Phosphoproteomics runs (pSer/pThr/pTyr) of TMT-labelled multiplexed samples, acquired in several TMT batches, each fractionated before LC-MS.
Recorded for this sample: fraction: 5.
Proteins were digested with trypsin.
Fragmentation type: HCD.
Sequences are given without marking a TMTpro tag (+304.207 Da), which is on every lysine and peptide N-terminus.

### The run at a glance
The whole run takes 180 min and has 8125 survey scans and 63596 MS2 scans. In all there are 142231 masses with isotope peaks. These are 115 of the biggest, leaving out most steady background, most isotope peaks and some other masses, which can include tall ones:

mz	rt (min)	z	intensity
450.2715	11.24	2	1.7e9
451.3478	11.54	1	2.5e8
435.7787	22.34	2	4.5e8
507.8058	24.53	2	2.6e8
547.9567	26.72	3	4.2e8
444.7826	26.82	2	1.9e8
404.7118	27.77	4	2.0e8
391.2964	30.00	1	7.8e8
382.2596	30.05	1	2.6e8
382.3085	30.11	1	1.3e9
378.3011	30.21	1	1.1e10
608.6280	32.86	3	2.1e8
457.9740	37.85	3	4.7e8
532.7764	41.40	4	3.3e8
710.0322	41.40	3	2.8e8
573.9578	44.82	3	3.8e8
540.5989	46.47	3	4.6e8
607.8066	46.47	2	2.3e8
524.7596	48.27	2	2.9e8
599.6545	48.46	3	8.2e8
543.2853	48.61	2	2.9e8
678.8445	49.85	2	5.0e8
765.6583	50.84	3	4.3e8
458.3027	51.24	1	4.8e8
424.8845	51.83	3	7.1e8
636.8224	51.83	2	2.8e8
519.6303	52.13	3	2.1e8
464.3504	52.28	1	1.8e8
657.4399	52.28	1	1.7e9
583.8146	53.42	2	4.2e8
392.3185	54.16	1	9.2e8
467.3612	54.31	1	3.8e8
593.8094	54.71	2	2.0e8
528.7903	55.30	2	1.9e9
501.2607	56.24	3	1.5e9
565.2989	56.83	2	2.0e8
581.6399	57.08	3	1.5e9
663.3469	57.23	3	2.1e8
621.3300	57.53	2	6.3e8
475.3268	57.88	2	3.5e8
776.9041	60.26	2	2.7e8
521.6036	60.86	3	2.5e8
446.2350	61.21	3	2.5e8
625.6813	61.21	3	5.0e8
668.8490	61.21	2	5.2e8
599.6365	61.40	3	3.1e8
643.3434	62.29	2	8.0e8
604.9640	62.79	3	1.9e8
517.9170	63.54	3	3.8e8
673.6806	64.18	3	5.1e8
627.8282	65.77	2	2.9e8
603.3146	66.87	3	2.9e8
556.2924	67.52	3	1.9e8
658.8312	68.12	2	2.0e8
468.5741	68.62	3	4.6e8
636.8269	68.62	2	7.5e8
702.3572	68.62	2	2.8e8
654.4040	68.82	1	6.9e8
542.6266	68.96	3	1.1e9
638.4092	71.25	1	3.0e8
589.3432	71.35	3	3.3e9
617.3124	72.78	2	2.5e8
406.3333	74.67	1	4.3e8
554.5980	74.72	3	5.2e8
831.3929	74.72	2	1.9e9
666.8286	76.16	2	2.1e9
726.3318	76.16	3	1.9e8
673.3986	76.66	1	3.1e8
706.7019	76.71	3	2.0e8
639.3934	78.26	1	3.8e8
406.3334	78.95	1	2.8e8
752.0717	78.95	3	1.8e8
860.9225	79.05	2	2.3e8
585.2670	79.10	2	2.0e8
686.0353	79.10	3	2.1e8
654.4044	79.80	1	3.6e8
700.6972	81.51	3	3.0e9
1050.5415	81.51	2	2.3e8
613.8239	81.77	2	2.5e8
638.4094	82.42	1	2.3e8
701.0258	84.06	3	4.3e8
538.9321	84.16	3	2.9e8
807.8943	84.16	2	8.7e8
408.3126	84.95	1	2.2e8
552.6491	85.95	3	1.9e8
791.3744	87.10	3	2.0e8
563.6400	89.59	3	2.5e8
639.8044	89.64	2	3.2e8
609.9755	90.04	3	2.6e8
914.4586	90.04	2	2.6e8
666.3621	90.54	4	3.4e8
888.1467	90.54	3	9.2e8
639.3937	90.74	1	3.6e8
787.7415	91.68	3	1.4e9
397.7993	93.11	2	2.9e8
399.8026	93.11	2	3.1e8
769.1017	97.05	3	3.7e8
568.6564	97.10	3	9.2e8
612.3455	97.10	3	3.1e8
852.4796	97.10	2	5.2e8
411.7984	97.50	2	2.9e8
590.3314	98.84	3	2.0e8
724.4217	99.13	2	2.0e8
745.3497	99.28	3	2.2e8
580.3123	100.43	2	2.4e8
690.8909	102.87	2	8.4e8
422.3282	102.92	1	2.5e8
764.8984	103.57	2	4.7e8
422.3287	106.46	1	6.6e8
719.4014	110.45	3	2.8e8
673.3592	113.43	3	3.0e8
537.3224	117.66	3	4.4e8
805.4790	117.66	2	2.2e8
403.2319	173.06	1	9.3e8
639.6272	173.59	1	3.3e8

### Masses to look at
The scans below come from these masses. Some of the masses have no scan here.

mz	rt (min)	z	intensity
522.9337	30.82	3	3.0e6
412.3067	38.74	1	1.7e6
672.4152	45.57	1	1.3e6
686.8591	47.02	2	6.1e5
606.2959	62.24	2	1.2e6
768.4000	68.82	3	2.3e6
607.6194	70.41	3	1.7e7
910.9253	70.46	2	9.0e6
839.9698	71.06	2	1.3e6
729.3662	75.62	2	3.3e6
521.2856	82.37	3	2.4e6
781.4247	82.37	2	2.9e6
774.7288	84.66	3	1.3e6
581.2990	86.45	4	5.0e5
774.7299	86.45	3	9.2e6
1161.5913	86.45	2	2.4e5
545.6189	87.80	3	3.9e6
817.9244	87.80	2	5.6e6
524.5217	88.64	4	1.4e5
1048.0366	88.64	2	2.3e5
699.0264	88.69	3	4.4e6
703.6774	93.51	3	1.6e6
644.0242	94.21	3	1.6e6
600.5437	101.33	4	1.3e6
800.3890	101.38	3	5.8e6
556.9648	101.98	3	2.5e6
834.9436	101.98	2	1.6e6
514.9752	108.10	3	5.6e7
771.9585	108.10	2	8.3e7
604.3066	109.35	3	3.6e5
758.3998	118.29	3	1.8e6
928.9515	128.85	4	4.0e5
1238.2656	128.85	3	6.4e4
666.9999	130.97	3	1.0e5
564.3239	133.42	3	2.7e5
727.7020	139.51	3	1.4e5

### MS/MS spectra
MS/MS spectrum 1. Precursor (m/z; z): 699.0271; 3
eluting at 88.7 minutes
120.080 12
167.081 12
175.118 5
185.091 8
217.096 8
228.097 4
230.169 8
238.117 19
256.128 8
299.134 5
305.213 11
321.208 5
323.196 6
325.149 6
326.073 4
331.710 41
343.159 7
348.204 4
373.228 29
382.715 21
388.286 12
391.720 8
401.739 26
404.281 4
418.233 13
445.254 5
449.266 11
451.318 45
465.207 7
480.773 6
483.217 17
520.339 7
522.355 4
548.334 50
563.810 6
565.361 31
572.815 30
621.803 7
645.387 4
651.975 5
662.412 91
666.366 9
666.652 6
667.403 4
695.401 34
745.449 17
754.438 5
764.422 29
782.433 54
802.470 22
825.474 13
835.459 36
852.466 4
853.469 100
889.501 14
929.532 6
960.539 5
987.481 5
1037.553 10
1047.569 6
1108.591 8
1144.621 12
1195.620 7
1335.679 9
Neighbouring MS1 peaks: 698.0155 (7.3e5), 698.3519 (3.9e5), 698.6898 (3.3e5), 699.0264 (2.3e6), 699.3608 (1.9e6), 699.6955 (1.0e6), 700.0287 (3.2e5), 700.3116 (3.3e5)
Best candidate: GSVFSAPSASGT[Phospho]PNK, probability 99%
Peak annotations: 451.318 y1, 565.361 y2, 662.412 y3, 331.710 y3²⁺, 987.481 y6, 621.803 y9²⁺, 449.266 b2, 548.334 b3, 695.401 b4, 782.433 b5, 853.469 b6, 1037.553 b8, 1108.591 b9, 1195.620 b10, 645.387 y3-NH3, 323.196 y3-NH3²⁺, 745.449 y4-H3PO4, 373.228 y4-H3PO4²⁺, 802.470 y5-H3PO4, 401.739 y5-H3PO4²⁺, 889.501 y6-H3PO4, 445.254 y6-H3PO4²⁺, 960.539 y7-H3PO4, 480.773 y7-H3PO4²⁺, 1047.569 y8-H3PO4, 1144.621 y9-H3PO4, 572.815 y9-H3PO4²⁺, 764.422 b5-H2O, 835.459 b6-H2O, 1335.679 b12-H3PO4, 520.339 a3, 667.403 a4, 754.438 a5, 825.474 a6, 666.366 precursor-H3PO4³⁺, 167.081 internal PS-H2O, 185.091 internal PS, 238.117 internal SAP-H2O, 256.128 internal SAP, 326.073 internal SGT[Phospho], 343.159 internal SAPS, 120.080 immonium F, 305.213 intact tag

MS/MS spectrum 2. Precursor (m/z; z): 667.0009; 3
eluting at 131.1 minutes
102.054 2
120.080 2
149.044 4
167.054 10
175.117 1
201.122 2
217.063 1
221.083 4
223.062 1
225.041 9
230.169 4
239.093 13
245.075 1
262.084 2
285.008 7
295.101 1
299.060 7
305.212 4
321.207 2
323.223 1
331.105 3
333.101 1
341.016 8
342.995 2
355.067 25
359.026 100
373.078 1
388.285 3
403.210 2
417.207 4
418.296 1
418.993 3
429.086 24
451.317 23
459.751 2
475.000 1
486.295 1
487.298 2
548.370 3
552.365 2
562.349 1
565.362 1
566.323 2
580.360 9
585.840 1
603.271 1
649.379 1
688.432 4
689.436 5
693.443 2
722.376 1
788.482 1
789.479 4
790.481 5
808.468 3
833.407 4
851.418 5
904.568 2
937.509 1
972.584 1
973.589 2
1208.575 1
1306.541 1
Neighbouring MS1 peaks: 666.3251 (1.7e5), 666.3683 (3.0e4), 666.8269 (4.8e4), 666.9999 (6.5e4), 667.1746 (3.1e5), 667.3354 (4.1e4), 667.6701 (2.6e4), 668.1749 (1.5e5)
Best candidate: NFSS[Phospho]EIEDLEK, probability 50%; NFS[Phospho]SEIEDLEK, probability 35%
The doubt is over which residue is modified.
Peak annotations for the leading candidate: 451.317 y1, 580.360 y2, 693.443 y3, 808.468 y4, 937.509 y5, 566.323 b2, 1306.541 b8, 562.349 y2-H2O, 722.376 b4-H3PO4, 851.418 b5-H3PO4, 1208.575 b8-H3PO4, 102.054 immonium E, 120.080 immonium F, 305.212 intact tag

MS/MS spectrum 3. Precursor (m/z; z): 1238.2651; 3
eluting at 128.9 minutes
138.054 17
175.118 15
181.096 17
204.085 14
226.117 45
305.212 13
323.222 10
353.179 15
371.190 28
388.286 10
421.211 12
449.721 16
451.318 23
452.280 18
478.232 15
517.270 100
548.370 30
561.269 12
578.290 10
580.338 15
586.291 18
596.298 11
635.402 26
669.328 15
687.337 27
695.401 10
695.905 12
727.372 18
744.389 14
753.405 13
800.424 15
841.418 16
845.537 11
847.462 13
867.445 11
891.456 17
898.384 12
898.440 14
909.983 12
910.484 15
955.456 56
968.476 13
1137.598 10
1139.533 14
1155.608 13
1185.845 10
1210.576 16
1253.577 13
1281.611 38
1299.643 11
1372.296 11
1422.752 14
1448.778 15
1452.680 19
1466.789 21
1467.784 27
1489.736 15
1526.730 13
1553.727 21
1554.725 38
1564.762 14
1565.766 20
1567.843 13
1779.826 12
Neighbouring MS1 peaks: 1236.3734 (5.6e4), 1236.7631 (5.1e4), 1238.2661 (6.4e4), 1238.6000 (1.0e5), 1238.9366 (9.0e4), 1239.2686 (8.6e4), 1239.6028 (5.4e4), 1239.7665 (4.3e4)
Best candidate: FGAM[Oxidation]GGGGPSAAGGGTPQPTATPTLNQLLTS[Phospho]PSSAR, probability 98%
Peak annotations: 175.118 y1, 517.270 y5, 1253.577 y11, 1564.762 y14, 452.280 b1, 580.338 b3, 727.372 b4, 841.418 b6, 898.440 b7, 955.456 b8, 1139.533 b10, 1210.576 b11, 1281.611 b12, 1452.680 b15, 1553.727 b16, 586.291 y6-H3PO4, 687.337 y7-H3PO4, 800.424 y8-H3PO4, 561.269 y10-H2O²⁺, 1155.608 y11-H3PO4, 1466.789 y14-H3PO4, 1567.843 y15-H3PO4, 891.456 b8-CH4SO, 226.117 internal PQ, 371.190 internal PTAT, 596.298 internal PQPTAT, 305.212 intact tag, 1467.784 y14-H3PO4 iso1, 1554.725 b16 iso1, 1565.766 y14 iso1

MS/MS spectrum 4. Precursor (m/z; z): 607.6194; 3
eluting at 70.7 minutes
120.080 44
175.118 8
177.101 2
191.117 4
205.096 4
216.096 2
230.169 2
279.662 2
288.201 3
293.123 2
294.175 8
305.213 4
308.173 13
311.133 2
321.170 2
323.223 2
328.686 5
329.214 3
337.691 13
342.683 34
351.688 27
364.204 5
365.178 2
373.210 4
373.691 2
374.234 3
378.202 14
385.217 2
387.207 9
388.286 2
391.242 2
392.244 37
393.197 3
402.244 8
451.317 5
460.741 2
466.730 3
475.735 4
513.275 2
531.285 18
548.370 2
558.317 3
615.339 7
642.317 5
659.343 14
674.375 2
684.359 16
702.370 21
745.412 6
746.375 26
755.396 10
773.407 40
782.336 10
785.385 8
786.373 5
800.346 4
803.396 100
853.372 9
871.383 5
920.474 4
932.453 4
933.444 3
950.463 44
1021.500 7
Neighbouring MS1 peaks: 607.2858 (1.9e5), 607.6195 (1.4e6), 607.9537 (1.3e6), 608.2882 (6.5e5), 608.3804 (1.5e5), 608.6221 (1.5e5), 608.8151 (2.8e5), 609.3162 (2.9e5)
Best candidate: SPS[Phospho]GSAFGSQENLR, probability 90%; S[Phospho]PSGSAFGSQENLR, probability 10%
The doubt is over which residue is modified.
Peak annotations for the leading candidate: 175.118 y1, 288.201 y2, 402.244 y3, 531.285 y4, 659.343 y5, 746.375 y6, 373.691 y6²⁺, 803.396 y7, 950.463 y8, 475.735 y8²⁺, 1021.500 y9, 392.244 b1, 800.346 b5, 871.383 b6, 385.217 y3-NH3, 513.275 y4-H2O, 642.317 y5-NH3, 321.170 y5-H2O²⁺, 365.178 y6-NH3²⁺, 785.385 y7-H2O, 786.373 y7-NH3, 393.197 y7-H2O²⁺, 932.453 y8-H2O, 933.444 y8-NH3, 466.730 y8-H2O²⁺, 558.317 b3-H3PO4, 615.339 b4-H3PO4, 702.370 b5-H3PO4, 782.336 b5-H2O, 773.407 b6-H3PO4, 853.372 b6-H2O, 920.474 b7-H3PO4, 177.101 internal FG-CO, 205.096 internal FG, 216.096 internal SQ, 120.080 immonium F, 305.213 intact tag

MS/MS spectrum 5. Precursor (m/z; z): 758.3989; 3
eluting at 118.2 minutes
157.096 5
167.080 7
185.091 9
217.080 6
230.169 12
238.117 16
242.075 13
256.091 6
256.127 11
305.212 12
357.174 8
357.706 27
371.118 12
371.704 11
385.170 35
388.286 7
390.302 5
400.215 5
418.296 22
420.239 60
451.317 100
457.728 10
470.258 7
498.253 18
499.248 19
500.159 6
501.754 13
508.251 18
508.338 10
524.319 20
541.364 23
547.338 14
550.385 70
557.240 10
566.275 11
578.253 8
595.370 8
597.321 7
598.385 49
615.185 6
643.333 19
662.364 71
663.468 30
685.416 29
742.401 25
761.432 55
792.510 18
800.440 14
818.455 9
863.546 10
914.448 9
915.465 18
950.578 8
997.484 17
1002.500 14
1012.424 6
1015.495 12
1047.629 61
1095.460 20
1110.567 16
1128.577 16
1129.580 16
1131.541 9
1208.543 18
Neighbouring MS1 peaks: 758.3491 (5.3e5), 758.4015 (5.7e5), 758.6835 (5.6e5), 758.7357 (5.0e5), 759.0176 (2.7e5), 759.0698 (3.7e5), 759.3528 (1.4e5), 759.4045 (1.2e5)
Best candidate: DPGS[Phospho]VGDTIPSAELVK, probability 95%
Peak annotations: 451.317 y1, 550.385 y2, 663.468 y3, 792.510 y4, 863.546 y5, 950.578 y6, 1047.629 y7, 524.319 y7²⁺, 420.239 b1, 1012.424 b7, 643.333 b4-H3PO4, 742.401 b5-H3PO4, 914.448 b7-H3PO4, 1015.495 b8-H3PO4, 1095.460 b8-H2O, 1128.577 b9-H3PO4, 1208.543 b9-H2O, 157.096 internal VG, 167.080 internal PS-H2O, 185.091 internal PS, 217.080 internal DT, 238.117 internal PSA-H2O, 256.127 internal PSA, 385.170 internal PSAE, 498.253 internal PSAEL, 597.321 internal PSAELV, 305.212 intact tag, 1129.580 b9-H3PO4 iso1

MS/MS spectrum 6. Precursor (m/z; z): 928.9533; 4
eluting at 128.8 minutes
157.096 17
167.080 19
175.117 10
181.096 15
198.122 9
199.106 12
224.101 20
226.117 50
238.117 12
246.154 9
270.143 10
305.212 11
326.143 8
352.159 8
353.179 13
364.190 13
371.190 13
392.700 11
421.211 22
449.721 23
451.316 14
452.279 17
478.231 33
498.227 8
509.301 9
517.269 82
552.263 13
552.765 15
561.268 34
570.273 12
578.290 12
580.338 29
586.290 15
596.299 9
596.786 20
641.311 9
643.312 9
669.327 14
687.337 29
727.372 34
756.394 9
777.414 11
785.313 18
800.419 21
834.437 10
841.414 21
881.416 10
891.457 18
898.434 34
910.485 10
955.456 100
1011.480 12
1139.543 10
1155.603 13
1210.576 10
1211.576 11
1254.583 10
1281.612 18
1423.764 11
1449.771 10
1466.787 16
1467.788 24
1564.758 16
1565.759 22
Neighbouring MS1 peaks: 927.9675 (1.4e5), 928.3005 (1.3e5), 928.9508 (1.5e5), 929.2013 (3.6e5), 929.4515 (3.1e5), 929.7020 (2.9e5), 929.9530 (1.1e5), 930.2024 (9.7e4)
Same neutral mass as scan 3, at another charge and at about the same time. Recurring here: that scan's b7, b8, b10, b11, b12, y1, y5 and y14.
Best candidate: FGAM[Oxidation]GGGGPSAAGGGTPQPTATPTLNQLLTS[Phospho]PSSAR, probability 98%
Peak annotations: 175.117 y1, 246.154 y2, 517.269 y5, 785.313 y7, 1011.480 y9, 570.273 y10²⁺, 1564.758 y14, 452.279 b1, 509.301 b2, 580.338 b3, 727.372 b4, 841.414 b6, 898.434 b7, 955.456 b8, 1139.543 b10, 1210.576 b11, 1281.612 b12, 586.290 y6-H3PO4, 687.337 y7-H3PO4, 800.419 y8-H3PO4, 561.268 y10-H2O²⁺, 1155.603 y11-H3PO4, 1466.787 y14-H3PO4, 777.414 b6-CH4SO, 834.437 b7-CH4SO, 891.457 b8-CH4SO, 181.096 internal TP-H2O, 198.122 internal PQ-CO, 199.106 internal TP, 226.117 internal PQ, 270.143 internal PTA, 371.190 internal PTAT, 596.299 internal PQPTAT, 305.212 intact tag, 1211.576 b11 iso1, 1467.788 y14-H3PO4 iso1, 1565.759 y14 iso1

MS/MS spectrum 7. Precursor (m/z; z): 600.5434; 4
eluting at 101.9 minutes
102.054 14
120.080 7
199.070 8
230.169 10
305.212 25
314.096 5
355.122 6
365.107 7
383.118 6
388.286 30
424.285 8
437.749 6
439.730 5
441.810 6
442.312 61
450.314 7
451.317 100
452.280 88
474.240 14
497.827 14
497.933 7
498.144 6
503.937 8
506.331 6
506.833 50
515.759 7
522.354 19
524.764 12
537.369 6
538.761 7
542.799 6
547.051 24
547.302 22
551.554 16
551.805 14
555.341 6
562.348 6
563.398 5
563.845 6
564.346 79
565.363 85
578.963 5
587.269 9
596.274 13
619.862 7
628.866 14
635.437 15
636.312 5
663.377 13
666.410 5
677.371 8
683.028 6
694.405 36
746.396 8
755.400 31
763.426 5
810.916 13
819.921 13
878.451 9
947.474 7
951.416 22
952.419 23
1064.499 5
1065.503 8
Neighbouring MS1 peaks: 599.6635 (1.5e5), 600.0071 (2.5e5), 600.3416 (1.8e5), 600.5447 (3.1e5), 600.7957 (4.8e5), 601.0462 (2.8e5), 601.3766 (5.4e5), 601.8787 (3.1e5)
Best candidate: FLES[Phospho]DS[Phospho]EDEKK, probability 95%
Peak annotations: 451.317 y1, 442.312 y2²⁺, 506.833 y3²⁺, 564.346 y4²⁺, 628.866 y5²⁺, 452.280 b1, 565.363 b2, 694.405 b3, 497.827 y3-H2O²⁺, 555.341 y4-H2O²⁺, 619.862 y5-H2O²⁺, 663.377 y6-H3PO4²⁺, 763.426 b4-H3PO4, 878.451 b5-H3PO4, 424.285 a1, 537.369 a2, 666.410 a3, 562.348 internal EK, 677.371 internal DEK, 102.054 immonium E, 120.080 immonium F, 305.212 intact tag

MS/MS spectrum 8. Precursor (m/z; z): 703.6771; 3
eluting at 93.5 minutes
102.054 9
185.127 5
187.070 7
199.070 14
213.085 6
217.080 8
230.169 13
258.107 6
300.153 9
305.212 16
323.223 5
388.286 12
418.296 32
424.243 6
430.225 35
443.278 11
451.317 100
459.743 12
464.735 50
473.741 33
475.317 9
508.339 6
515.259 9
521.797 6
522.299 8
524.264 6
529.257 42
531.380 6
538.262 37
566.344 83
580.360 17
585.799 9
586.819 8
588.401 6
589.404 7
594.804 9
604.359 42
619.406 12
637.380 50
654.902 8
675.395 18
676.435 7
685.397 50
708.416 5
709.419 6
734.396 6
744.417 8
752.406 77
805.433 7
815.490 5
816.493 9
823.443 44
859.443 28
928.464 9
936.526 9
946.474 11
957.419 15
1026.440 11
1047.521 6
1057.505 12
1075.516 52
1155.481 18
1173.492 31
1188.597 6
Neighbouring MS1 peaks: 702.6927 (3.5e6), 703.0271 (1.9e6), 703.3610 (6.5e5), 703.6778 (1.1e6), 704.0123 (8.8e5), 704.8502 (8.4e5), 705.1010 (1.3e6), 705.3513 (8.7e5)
Best candidate: LGEAS[Phospho]DSELADADK, probability 99%
Peak annotations: 451.317 y1, 566.344 y2, 637.380 y3, 752.406 y4, 823.443 y5, 936.526 y6, 418.296 b1, 475.317 b2, 604.359 b3, 675.395 b4, 957.419 b6, 1173.492 b8, 734.396 y4-H2O, 805.433 y5-H2O, 744.417 b5-H3PO4, 859.443 b6-H3PO4, 946.474 b7-H3PO4, 1026.440 b7-H2O, 1075.516 b8-H3PO4, 1155.481 b8-H2O, 1188.597 b9-H3PO4, 185.127 internal LA, 187.070 internal GE, 199.070 internal SE-H2O, 217.080 internal SE, 258.107 internal GEA, 300.153 internal LAD, 102.054 immonium E, 305.212 intact tag

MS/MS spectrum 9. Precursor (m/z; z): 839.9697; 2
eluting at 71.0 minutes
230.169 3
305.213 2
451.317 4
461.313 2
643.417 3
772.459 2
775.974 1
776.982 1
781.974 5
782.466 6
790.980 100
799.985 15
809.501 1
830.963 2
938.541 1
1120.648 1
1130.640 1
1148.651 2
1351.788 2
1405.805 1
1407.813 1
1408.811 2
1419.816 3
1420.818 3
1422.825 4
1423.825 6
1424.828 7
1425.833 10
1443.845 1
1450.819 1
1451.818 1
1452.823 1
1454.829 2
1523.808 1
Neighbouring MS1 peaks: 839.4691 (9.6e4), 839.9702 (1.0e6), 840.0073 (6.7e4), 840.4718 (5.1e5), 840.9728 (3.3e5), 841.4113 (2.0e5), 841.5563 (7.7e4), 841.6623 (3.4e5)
Best candidate: RLS[Phospho]ESSALK, probability 70%
Peak annotations: 451.317 y1, 809.501 y5, 938.541 y6, 461.313 b1, 1120.648 y8-H3PO4, 643.417 b3-H3PO4, 772.459 b4-H3PO4, 1130.640 b8-H3PO4, 790.980 precursor-H3PO4²⁺, 830.963 precursor-H2O²⁺, 305.213 intact tag

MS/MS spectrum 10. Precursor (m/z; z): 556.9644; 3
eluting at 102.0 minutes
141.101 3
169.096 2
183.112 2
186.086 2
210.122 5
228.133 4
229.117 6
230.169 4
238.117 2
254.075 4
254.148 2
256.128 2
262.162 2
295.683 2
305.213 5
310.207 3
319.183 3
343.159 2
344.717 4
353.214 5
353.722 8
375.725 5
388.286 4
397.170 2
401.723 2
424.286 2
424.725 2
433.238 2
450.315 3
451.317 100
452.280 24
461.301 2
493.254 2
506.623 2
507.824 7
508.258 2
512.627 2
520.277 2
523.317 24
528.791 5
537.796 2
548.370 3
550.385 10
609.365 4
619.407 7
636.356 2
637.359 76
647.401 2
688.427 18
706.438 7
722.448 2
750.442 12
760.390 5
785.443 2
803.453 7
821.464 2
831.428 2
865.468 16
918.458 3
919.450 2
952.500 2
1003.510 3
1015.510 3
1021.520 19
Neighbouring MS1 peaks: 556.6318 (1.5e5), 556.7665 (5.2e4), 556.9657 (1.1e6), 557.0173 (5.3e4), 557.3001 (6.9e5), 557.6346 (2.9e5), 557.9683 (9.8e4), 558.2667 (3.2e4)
Best candidate: FANLDSS[Phospho]VK, probability 99%
Peak annotations: 451.317 y1, 550.385 y2, 452.280 b1, 523.317 b2, 637.359 b3, 750.442 b4, 865.468 b5, 952.500 b6, 619.407 y3-H3PO4, 310.207 y3-H3PO4²⁺, 706.438 y4-H3PO4, 353.722 y4-H3PO4²⁺, 821.464 y5-H3PO4, 1021.520 b7-H3PO4, 424.286 a1, 609.365 a3, 722.448 a4, 186.086 internal AN, 228.133 internal NL, 229.117 internal LD, 343.159 internal NLD, 305.213 intact tag

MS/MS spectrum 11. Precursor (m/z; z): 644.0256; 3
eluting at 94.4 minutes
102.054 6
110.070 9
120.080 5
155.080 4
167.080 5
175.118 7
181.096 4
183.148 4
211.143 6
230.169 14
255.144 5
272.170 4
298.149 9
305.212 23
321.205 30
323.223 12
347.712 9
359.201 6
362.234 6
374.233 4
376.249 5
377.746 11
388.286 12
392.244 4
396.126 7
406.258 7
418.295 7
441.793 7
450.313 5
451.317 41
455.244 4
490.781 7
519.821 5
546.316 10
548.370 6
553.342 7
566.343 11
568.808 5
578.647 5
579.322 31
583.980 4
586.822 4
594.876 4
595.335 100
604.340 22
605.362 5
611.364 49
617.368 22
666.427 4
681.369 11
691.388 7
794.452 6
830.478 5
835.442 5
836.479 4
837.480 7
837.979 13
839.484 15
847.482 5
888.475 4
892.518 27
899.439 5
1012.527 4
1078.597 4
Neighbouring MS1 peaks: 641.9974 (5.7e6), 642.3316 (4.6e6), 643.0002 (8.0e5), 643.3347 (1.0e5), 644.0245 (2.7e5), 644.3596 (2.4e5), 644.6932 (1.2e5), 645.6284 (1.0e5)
Best candidate: RPT[Phospho]LGVQLDDK, probability 95%
Peak annotations: 451.317 y1, 566.343 y2, 681.369 y3, 794.452 y4, 1078.597 y7, 455.244 b5²⁺, 568.808 b7²⁺, 321.205 b3-H3PO4²⁺, 377.746 b4-H3PO4²⁺, 406.258 b5-H3PO4²⁺, 519.821 b7-H3PO4²⁺, 691.388 b10-H3PO4²⁺, 611.364 precursor-H3PO4³⁺, 305.212 intact tag

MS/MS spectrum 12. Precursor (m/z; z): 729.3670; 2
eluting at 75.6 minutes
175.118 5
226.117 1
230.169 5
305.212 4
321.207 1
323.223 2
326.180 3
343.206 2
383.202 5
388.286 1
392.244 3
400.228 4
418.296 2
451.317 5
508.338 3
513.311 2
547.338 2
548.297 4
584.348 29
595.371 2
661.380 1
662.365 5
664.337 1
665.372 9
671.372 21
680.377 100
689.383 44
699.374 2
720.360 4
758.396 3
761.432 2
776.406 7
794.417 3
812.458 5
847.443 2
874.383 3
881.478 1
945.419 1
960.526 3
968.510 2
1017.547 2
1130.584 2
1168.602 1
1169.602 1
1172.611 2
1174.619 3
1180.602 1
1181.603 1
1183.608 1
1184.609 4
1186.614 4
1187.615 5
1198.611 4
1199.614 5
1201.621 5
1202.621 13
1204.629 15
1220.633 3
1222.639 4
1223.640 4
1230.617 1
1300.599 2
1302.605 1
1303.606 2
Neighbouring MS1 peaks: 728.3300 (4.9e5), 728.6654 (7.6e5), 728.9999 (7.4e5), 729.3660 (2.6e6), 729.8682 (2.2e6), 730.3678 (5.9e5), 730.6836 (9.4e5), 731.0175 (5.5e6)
Best candidate: SSS[Phospho]LDALGPAR, probability 80%; SS[Phospho]SLDALGPAR, probability 20%
The doubt is over which residue is modified.
Peak annotations for the leading candidate: 175.118 y1, 343.206 y3, 400.228 y4, 513.311 y5, 584.348 y6, 699.374 y7, 812.458 y8, 392.244 b1, 874.383 b5, 945.419 b6, 326.180 y3-NH3, 383.202 y4-NH3, 881.478 y9-H3PO4, 968.510 y10-H3PO4, 548.297 b3-H3PO4, 661.380 b4-H3PO4, 776.406 b5-H3PO4, 847.443 b6-H3PO4, 960.526 b7-H3PO4, 1017.547 b8-H3PO4, 680.377 precursor-H3PO4²⁺, 720.360 precursor-H2O²⁺, 226.117 internal GPA, 305.212 intact tag

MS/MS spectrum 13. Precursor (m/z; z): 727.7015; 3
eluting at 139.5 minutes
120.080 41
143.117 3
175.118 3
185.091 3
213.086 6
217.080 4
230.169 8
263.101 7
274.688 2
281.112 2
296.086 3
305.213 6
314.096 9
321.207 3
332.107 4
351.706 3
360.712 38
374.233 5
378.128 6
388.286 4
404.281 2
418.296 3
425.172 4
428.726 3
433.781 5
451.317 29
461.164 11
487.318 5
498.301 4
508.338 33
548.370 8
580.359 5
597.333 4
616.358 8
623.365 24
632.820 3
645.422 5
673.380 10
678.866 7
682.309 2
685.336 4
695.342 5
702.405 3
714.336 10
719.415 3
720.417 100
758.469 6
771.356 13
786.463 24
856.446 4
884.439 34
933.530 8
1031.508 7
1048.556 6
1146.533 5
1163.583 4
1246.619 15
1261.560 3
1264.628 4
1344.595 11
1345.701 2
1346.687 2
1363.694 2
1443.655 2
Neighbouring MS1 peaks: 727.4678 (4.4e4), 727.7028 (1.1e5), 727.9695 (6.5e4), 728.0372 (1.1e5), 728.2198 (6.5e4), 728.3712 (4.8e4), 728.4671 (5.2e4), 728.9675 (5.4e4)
Best candidate: S[Phospho]LEGIFDDTVPDGK, probability 99%
Peak annotations: 451.317 y1, 508.338 y2, 623.365 y3, 720.417 y4, 360.712 y4²⁺, 714.336 b3, 771.356 b4, 884.439 b5, 1031.508 b6, 1146.533 b7, 1261.560 b8, 702.405 y4-H2O, 351.706 y4-H2O²⁺, 487.318 b2-H3PO4, 616.358 b3-H3PO4, 673.380 b4-H3PO4, 786.463 b5-H3PO4, 933.530 b6-H3PO4, 1048.556 b7-H3PO4, 1163.583 b8-H3PO4, 1264.628 b9-H3PO4, 1344.595 b9-H2O, 1363.694 b10-H3PO4, 1443.655 b10-H2O, 856.446 a5, 185.091 internal PD-CO, 213.086 internal PD, 217.080 internal DT, 263.101 internal FD, 314.096 internal DDT-H2O, 332.107 internal DDT, 378.128 internal FDD, 120.080 immonium F, 305.213 intact tag

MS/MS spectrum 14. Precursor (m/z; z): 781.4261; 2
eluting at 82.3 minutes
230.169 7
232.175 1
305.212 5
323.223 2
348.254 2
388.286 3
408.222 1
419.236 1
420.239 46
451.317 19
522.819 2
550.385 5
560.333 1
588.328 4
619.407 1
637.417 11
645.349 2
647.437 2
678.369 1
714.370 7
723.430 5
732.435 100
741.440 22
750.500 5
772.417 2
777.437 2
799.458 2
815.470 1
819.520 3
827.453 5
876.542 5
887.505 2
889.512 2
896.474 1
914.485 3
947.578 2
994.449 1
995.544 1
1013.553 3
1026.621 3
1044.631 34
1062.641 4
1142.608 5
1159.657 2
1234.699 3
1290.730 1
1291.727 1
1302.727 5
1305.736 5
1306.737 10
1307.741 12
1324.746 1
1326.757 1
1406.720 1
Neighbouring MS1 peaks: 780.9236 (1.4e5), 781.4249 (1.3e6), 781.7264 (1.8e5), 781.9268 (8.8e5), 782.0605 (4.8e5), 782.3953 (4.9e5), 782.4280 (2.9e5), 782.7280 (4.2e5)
Best candidate: DPAGS[Phospho]ISVK, probability 99%
Peak annotations: 451.317 y1, 550.385 y2, 637.417 y3, 750.500 y4, 1142.608 y8, 420.239 b1, 588.328 b3, 645.349 b4, 619.407 y3-H2O, 819.520 y5-H3PO4, 876.542 y6-H3PO4, 947.578 y7-H3PO4, 1044.631 y8-H3PO4, 522.819 y8-H3PO4²⁺, 714.370 b5-H3PO4, 827.453 b6-H3PO4, 914.485 b7-H3PO4, 994.449 b7-H2O, 1013.553 b8-H3PO4, 560.333 a3, 732.435 precursor-H3PO4²⁺, 772.417 precursor-H2O²⁺, 305.212 intact tag

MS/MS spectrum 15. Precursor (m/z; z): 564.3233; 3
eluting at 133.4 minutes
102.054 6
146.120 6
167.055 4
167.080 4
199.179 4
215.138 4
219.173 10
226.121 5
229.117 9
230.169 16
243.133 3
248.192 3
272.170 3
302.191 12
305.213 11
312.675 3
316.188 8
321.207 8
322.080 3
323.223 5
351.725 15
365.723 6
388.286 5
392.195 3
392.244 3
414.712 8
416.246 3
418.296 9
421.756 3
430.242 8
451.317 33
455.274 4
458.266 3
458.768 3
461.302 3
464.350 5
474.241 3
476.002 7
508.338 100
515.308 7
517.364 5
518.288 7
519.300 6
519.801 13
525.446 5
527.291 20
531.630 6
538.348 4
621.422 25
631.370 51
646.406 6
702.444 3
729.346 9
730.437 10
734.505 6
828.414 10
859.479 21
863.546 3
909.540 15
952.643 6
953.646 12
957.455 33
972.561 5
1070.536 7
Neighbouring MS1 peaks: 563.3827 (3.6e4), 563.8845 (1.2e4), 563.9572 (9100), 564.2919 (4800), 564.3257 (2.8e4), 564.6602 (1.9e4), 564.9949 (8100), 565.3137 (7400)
Best candidate: SGLS[Phospho]DIILGK, probability 95%
Peak annotations: 451.317 y1, 508.338 y2, 621.422 y3, 734.505 y4, 392.244 b1, 729.346 b4, 957.455 b6, 1070.536 b7, 631.370 b4-H3PO4, 859.479 b6-H3PO4, 972.561 b7-H3PO4, 229.117 internal DI, 305.213 intact tag

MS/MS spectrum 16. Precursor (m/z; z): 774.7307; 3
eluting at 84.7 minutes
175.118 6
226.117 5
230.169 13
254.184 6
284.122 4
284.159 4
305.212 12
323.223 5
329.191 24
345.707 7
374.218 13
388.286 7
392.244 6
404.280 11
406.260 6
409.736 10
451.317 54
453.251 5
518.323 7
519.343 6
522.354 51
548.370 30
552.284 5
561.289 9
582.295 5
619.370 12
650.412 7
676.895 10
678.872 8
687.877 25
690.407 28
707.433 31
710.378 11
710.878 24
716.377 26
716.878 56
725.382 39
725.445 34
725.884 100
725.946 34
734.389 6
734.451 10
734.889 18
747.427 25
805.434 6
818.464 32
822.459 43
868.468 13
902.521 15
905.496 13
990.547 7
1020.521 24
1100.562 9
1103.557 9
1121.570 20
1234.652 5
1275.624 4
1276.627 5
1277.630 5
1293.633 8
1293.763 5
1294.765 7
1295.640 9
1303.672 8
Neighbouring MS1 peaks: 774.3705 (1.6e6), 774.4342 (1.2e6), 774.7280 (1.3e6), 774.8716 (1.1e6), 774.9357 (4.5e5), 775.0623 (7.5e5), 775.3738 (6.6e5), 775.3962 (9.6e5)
Best candidate: VNTAGASDTLS[Phospho]VN[Deamidated]GQAK, probability 90%
Peak annotations: 451.317 y1, 522.354 y2, 650.412 y3, 707.433 y4, 822.459 y5, 404.280 b1, 518.323 b2, 619.370 b3, 690.407 b4, 747.427 b5, 818.464 b6, 905.496 b7, 1020.521 b8, 1121.570 b9, 1234.652 b10, 345.707 y4-NH3²⁺, 805.434 y5-NH3, 990.547 y7-H3PO4, 1103.557 b9-H2O, 1303.672 b11-H3PO4, 305.212 intact tag

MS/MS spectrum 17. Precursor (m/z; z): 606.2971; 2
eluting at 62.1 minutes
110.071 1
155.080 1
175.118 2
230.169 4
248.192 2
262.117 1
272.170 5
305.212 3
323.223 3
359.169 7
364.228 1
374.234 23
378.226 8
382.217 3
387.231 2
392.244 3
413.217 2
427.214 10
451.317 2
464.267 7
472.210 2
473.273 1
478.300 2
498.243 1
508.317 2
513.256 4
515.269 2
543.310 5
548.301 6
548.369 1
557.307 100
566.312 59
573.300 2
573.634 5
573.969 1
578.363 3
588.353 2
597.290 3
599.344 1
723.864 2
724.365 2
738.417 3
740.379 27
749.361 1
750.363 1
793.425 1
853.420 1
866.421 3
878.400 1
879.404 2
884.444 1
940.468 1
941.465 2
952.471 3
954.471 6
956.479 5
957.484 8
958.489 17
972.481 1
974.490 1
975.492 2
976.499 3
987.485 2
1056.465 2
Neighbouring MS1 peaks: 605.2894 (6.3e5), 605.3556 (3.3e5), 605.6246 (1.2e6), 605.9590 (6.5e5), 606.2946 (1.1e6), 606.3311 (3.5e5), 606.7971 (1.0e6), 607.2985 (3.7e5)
Best candidate: S[Phospho]PQRPGW, probability 95%
Peak annotations: 262.117 y2, 359.169 y3, 515.269 y4, 740.379 y6, 472.210 b1, 853.420 b4, 427.214 b4²⁺, 498.243 y4-NH3, 599.344 b3-H3PO4, 378.226 b4-H3PO4²⁺, 557.307 precursor-H3PO4²⁺, 597.290 precursor-H2O²⁺, 155.080 internal PG, 382.217 internal PQR, 305.212 intact tag

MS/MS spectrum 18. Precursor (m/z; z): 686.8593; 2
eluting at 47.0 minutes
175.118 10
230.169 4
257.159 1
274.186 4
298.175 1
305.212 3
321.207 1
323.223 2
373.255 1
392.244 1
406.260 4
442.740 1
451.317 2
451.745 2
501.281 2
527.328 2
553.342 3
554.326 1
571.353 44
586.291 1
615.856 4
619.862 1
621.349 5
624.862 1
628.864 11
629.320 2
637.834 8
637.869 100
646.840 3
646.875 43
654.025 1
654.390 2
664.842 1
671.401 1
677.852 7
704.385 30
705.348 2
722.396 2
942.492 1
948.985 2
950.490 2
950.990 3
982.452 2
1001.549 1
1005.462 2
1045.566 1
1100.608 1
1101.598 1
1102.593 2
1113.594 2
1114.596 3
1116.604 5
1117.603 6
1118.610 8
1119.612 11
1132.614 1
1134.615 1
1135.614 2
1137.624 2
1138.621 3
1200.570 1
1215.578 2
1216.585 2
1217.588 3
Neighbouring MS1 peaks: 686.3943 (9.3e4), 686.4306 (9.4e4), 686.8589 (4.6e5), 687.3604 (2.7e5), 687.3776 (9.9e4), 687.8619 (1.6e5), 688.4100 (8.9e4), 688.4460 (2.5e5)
Best candidate: TTNT[Phospho]PTVVR, probability 99%
Peak annotations: 175.118 y1, 274.186 y2, 373.255 y3, 571.353 y5, 406.260 b1, 621.349 b3, 257.159 y2-NH3, 553.342 y5-H2O, 554.326 y5-NH3, 654.390 y6-H3PO4, 704.385 b4-H3PO4, 982.452 b6-H2O, 1001.549 b7-H3PO4, 637.869 precursor-H3PO4²⁺, 677.852 precursor-H2O²⁺, 298.175 internal PTV, 305.212 intact tag

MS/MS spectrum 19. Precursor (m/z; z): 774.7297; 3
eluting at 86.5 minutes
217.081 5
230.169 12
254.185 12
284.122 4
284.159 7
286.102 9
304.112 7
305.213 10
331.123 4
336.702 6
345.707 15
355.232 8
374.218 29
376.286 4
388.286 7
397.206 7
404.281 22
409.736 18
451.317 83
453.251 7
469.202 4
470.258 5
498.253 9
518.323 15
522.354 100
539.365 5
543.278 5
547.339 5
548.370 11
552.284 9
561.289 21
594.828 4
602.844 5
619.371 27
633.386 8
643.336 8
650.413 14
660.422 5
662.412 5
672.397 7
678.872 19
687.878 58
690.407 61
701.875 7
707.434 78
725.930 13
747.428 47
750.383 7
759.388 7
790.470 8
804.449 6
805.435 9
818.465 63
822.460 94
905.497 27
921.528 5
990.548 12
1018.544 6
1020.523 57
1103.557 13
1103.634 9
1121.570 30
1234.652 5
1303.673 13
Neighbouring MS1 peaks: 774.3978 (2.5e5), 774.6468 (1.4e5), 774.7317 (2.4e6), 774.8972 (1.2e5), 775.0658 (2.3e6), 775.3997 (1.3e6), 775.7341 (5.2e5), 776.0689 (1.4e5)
The same precursor as scan 16, but 2 min later. Shared peaks include scan 16's b8, b9, b10, y1, y2, y3, y4 and y5.
Best candidate: VNTAGASDTLS[Phospho]VN[Deamidated]GQAK, probability 90%
Peak annotations: 451.317 y1, 522.354 y2, 650.413 y3, 707.434 y4, 822.460 y5, 921.528 y6, 404.281 b1, 518.323 b2, 619.371 b3, 690.407 b4, 747.428 b5, 818.465 b6, 905.497 b7, 1020.523 b8, 1121.570 b9, 1234.652 b10, 633.386 y3-NH3, 345.707 y4-NH3²⁺, 805.435 y5-NH3, 990.548 y7-H3PO4, 1103.634 y8-H3PO4, 602.844 y9-H3PO4²⁺, 672.397 b4-H2O, 1103.557 b9-H2O, 1303.673 b11-H3PO4, 376.286 a1, 662.412 a4, 790.470 a6, 217.081 internal DT, 286.102 internal SDT-H2O, 304.112 internal SDT, 331.123 internal GASD, 305.213 intact tag

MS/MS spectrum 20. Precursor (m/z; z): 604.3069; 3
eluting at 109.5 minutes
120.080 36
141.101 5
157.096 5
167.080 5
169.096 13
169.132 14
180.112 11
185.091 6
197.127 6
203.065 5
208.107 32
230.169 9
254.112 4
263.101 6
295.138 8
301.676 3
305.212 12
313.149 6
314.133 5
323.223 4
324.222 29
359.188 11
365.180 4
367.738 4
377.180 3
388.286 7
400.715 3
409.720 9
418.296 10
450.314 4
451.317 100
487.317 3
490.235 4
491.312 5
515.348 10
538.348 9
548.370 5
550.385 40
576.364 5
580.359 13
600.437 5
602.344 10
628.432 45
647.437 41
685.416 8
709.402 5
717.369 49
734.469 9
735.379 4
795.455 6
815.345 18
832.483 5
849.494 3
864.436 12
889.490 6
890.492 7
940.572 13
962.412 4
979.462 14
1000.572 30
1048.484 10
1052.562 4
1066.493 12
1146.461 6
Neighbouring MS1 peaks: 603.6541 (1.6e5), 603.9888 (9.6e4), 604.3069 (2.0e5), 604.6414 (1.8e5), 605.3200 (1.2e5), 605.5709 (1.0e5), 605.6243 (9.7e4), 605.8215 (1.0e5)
Best candidate: LS[Phospho]DDFDSPVK, probability 98%
Peak annotations: 451.317 y1, 550.385 y2, 647.437 y3, 324.222 y3²⁺, 734.469 y4, 367.738 y4²⁺, 849.494 y5, 418.296 b1, 815.345 b4, 962.412 b5, 487.317 b2-H3PO4, 602.344 b3-H3PO4, 717.369 b4-H3PO4, 864.436 b5-H3PO4, 979.462 b6-H3PO4, 1066.493 b7-H3PO4, 1146.461 b7-H2O, 157.096 internal SP-CO, 167.080 internal SP-H2O, 169.132 internal PV-CO, 185.091 internal SP, 197.127 internal PV, 203.065 internal DS, 263.101 internal DF, 120.080 immonium F, 305.212 intact tag

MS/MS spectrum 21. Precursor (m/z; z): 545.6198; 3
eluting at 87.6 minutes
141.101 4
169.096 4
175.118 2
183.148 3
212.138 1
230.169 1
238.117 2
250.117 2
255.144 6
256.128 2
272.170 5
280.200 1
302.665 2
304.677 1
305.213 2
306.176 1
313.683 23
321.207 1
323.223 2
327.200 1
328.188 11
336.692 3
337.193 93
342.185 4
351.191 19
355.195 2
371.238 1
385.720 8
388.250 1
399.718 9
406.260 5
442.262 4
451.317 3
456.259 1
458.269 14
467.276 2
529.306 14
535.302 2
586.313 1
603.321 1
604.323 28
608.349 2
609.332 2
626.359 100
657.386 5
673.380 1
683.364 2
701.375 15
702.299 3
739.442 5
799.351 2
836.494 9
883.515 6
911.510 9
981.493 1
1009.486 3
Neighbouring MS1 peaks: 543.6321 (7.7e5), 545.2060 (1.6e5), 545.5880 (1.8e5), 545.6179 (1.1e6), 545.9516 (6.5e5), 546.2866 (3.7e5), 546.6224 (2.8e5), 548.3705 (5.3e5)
Best candidate: TES[Phospho]PPLPASVPR, probability 99%
Peak annotations: 175.118 y1, 272.170 y2, 371.238 y3, 458.269 y4, 529.306 y5, 626.359 y6, 313.683 y6²⁺, 739.442 y7, 836.494 y8, 467.276 y9²⁺, 406.260 b1, 535.302 b2, 702.299 b3, 799.351 b4, 1009.486 b6, 255.144 y2-NH3, 608.349 y6-H2O, 609.332 y6-NH3, 304.677 y6-H2O²⁺, 604.323 b3-H3PO4, 701.375 b4-H3PO4, 911.510 b6-H3PO4, 981.493 a6, 141.101 internal PA-CO, 169.096 internal PA, 238.117 internal PAS-H2O, 256.128 internal PAS, 355.195 internal PASV, 305.213 intact tag

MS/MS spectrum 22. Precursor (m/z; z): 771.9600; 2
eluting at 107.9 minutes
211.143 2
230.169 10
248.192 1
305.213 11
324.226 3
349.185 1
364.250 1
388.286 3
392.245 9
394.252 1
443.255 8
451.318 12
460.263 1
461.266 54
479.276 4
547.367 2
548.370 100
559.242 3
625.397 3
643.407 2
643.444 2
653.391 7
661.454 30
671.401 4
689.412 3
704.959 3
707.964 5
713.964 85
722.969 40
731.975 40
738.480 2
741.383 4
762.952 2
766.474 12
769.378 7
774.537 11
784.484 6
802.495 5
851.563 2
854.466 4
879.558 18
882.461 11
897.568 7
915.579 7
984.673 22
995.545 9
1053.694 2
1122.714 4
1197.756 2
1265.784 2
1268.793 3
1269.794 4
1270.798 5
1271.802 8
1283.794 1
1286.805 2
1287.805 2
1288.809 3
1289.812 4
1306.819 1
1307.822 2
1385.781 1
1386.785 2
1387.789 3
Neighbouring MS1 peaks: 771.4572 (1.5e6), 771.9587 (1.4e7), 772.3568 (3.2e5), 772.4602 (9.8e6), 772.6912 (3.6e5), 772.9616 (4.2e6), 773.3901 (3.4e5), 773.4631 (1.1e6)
Best candidate: SS[Phospho]PIILPK, probability 99%
Peak annotations: 451.318 y1, 548.370 y2, 661.454 y3, 774.537 y4, 984.673 y6, 392.245 b1, 559.242 b2, 769.378 b4, 882.461 b5, 995.545 b6, 643.444 y3-H2O, 1053.694 y7-H3PO4, 461.266 b2-H3PO4, 671.401 b4-H3PO4, 784.484 b5-H3PO4, 897.568 b6-H3PO4, 364.250 a1, 741.383 a4, 854.466 a5, 722.969 precursor-H3PO4²⁺, 762.952 precursor-H2O²⁺, 211.143 internal PI, 324.226 internal PII, 305.213 intact tag

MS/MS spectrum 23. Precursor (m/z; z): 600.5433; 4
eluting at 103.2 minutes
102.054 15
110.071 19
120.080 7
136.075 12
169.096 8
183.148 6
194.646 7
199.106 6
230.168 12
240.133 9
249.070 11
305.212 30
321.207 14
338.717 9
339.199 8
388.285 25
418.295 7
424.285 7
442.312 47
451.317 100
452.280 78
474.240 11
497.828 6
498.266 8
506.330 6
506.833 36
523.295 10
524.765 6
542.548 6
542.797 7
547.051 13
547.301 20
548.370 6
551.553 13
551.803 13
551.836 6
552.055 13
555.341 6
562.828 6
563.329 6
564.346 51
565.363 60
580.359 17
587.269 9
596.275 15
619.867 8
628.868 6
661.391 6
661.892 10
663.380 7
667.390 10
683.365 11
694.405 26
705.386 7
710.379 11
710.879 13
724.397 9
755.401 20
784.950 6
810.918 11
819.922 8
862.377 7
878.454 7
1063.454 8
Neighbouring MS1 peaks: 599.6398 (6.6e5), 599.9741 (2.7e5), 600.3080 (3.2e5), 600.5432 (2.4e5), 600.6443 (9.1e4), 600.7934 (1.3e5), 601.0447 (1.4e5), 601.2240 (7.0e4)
The same precursor as scan 7. Recurring here: that scan's b1, b2, b3, y1, y2²⁺, y3²⁺, y4²⁺ and y5²⁺.
Best candidate: FLES[Phospho]DS[Phospho]EDEKK, probability 95%
Peak annotations: 451.317 y1, 442.312 y2²⁺, 506.833 y3²⁺, 564.346 y4²⁺, 628.868 y5²⁺, 452.280 b1, 565.363 b2, 694.405 b3, 497.828 y3-H2O²⁺, 555.341 y4-H2O²⁺, 619.867 y5-H2O²⁺, 663.380 y6-H3PO4²⁺, 878.454 b5-H3PO4, 424.285 a1, 102.054 immonium E, 120.080 immonium F, 305.212 intact tag

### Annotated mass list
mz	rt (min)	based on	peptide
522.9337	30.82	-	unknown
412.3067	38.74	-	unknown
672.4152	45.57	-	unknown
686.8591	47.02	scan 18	TTNT[Phospho]PTVVR
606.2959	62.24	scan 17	S[Phospho]PQRPGW
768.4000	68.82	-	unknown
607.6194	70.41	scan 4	SPS[Phospho]GSAFGSQENLR (site uncertain)
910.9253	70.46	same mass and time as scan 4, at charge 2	SPS[Phospho]GSAFGSQENLR (site uncertain)
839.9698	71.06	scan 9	RLS[Phospho]ESSALK (uncertain)
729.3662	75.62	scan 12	SSS[Phospho]LDALGPAR (site uncertain)
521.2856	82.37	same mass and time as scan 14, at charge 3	DPAGS[Phospho]ISVK
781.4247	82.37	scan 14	DPAGS[Phospho]ISVK
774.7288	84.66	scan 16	VNTAGASDTLS[Phospho]VN[Deamidated]GQAK
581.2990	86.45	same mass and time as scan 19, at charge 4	VNTAGASDTLS[Phospho]VN[Deamidated]GQAK
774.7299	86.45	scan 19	VNTAGASDTLS[Phospho]VN[Deamidated]GQAK
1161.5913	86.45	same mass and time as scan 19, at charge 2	VNTAGASDTLS[Phospho]VN[Deamidated]GQAK
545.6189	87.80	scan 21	TES[Phospho]PPLPASVPR
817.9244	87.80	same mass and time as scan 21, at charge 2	TES[Phospho]PPLPASVPR
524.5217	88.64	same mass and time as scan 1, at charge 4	GSVFSAPSASGT[Phospho]PNK
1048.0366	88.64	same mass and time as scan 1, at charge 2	GSVFSAPSASGT[Phospho]PNK
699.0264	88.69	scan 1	GSVFSAPSASGT[Phospho]PNK
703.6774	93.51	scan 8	LGEAS[Phospho]DSELADADK
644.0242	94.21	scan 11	RPT[Phospho]LGVQLDDK
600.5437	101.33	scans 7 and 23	FLES[Phospho]DS[Phospho]EDEKK
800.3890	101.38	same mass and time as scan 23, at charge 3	FLES[Phospho]DS[Phospho]EDEKK
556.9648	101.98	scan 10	FANLDSS[Phospho]VK
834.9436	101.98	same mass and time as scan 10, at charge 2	FANLDSS[Phospho]VK
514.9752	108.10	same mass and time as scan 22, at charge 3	SS[Phospho]PIILPK
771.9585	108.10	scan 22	SS[Phospho]PIILPK
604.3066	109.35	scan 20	LS[Phospho]DDFDSPVK
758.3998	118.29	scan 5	DPGS[Phospho]VGDTIPSAELVK
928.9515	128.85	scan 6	FGAM[Oxidation]GGGGPSAAGGGTPQPTATPTLNQLLTS[Phospho]PSSAR
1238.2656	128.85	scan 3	FGAM[Oxidation]GGGGPSAAGGGTPQPTATPTLNQLLTS[Phospho]PSSAR
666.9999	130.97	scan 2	NFSS[Phospho]EIEDLEK (site uncertain)
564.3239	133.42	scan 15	SGLS[Phospho]DIILGK
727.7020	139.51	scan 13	S[Phospho]LEGIFDDTVPDGK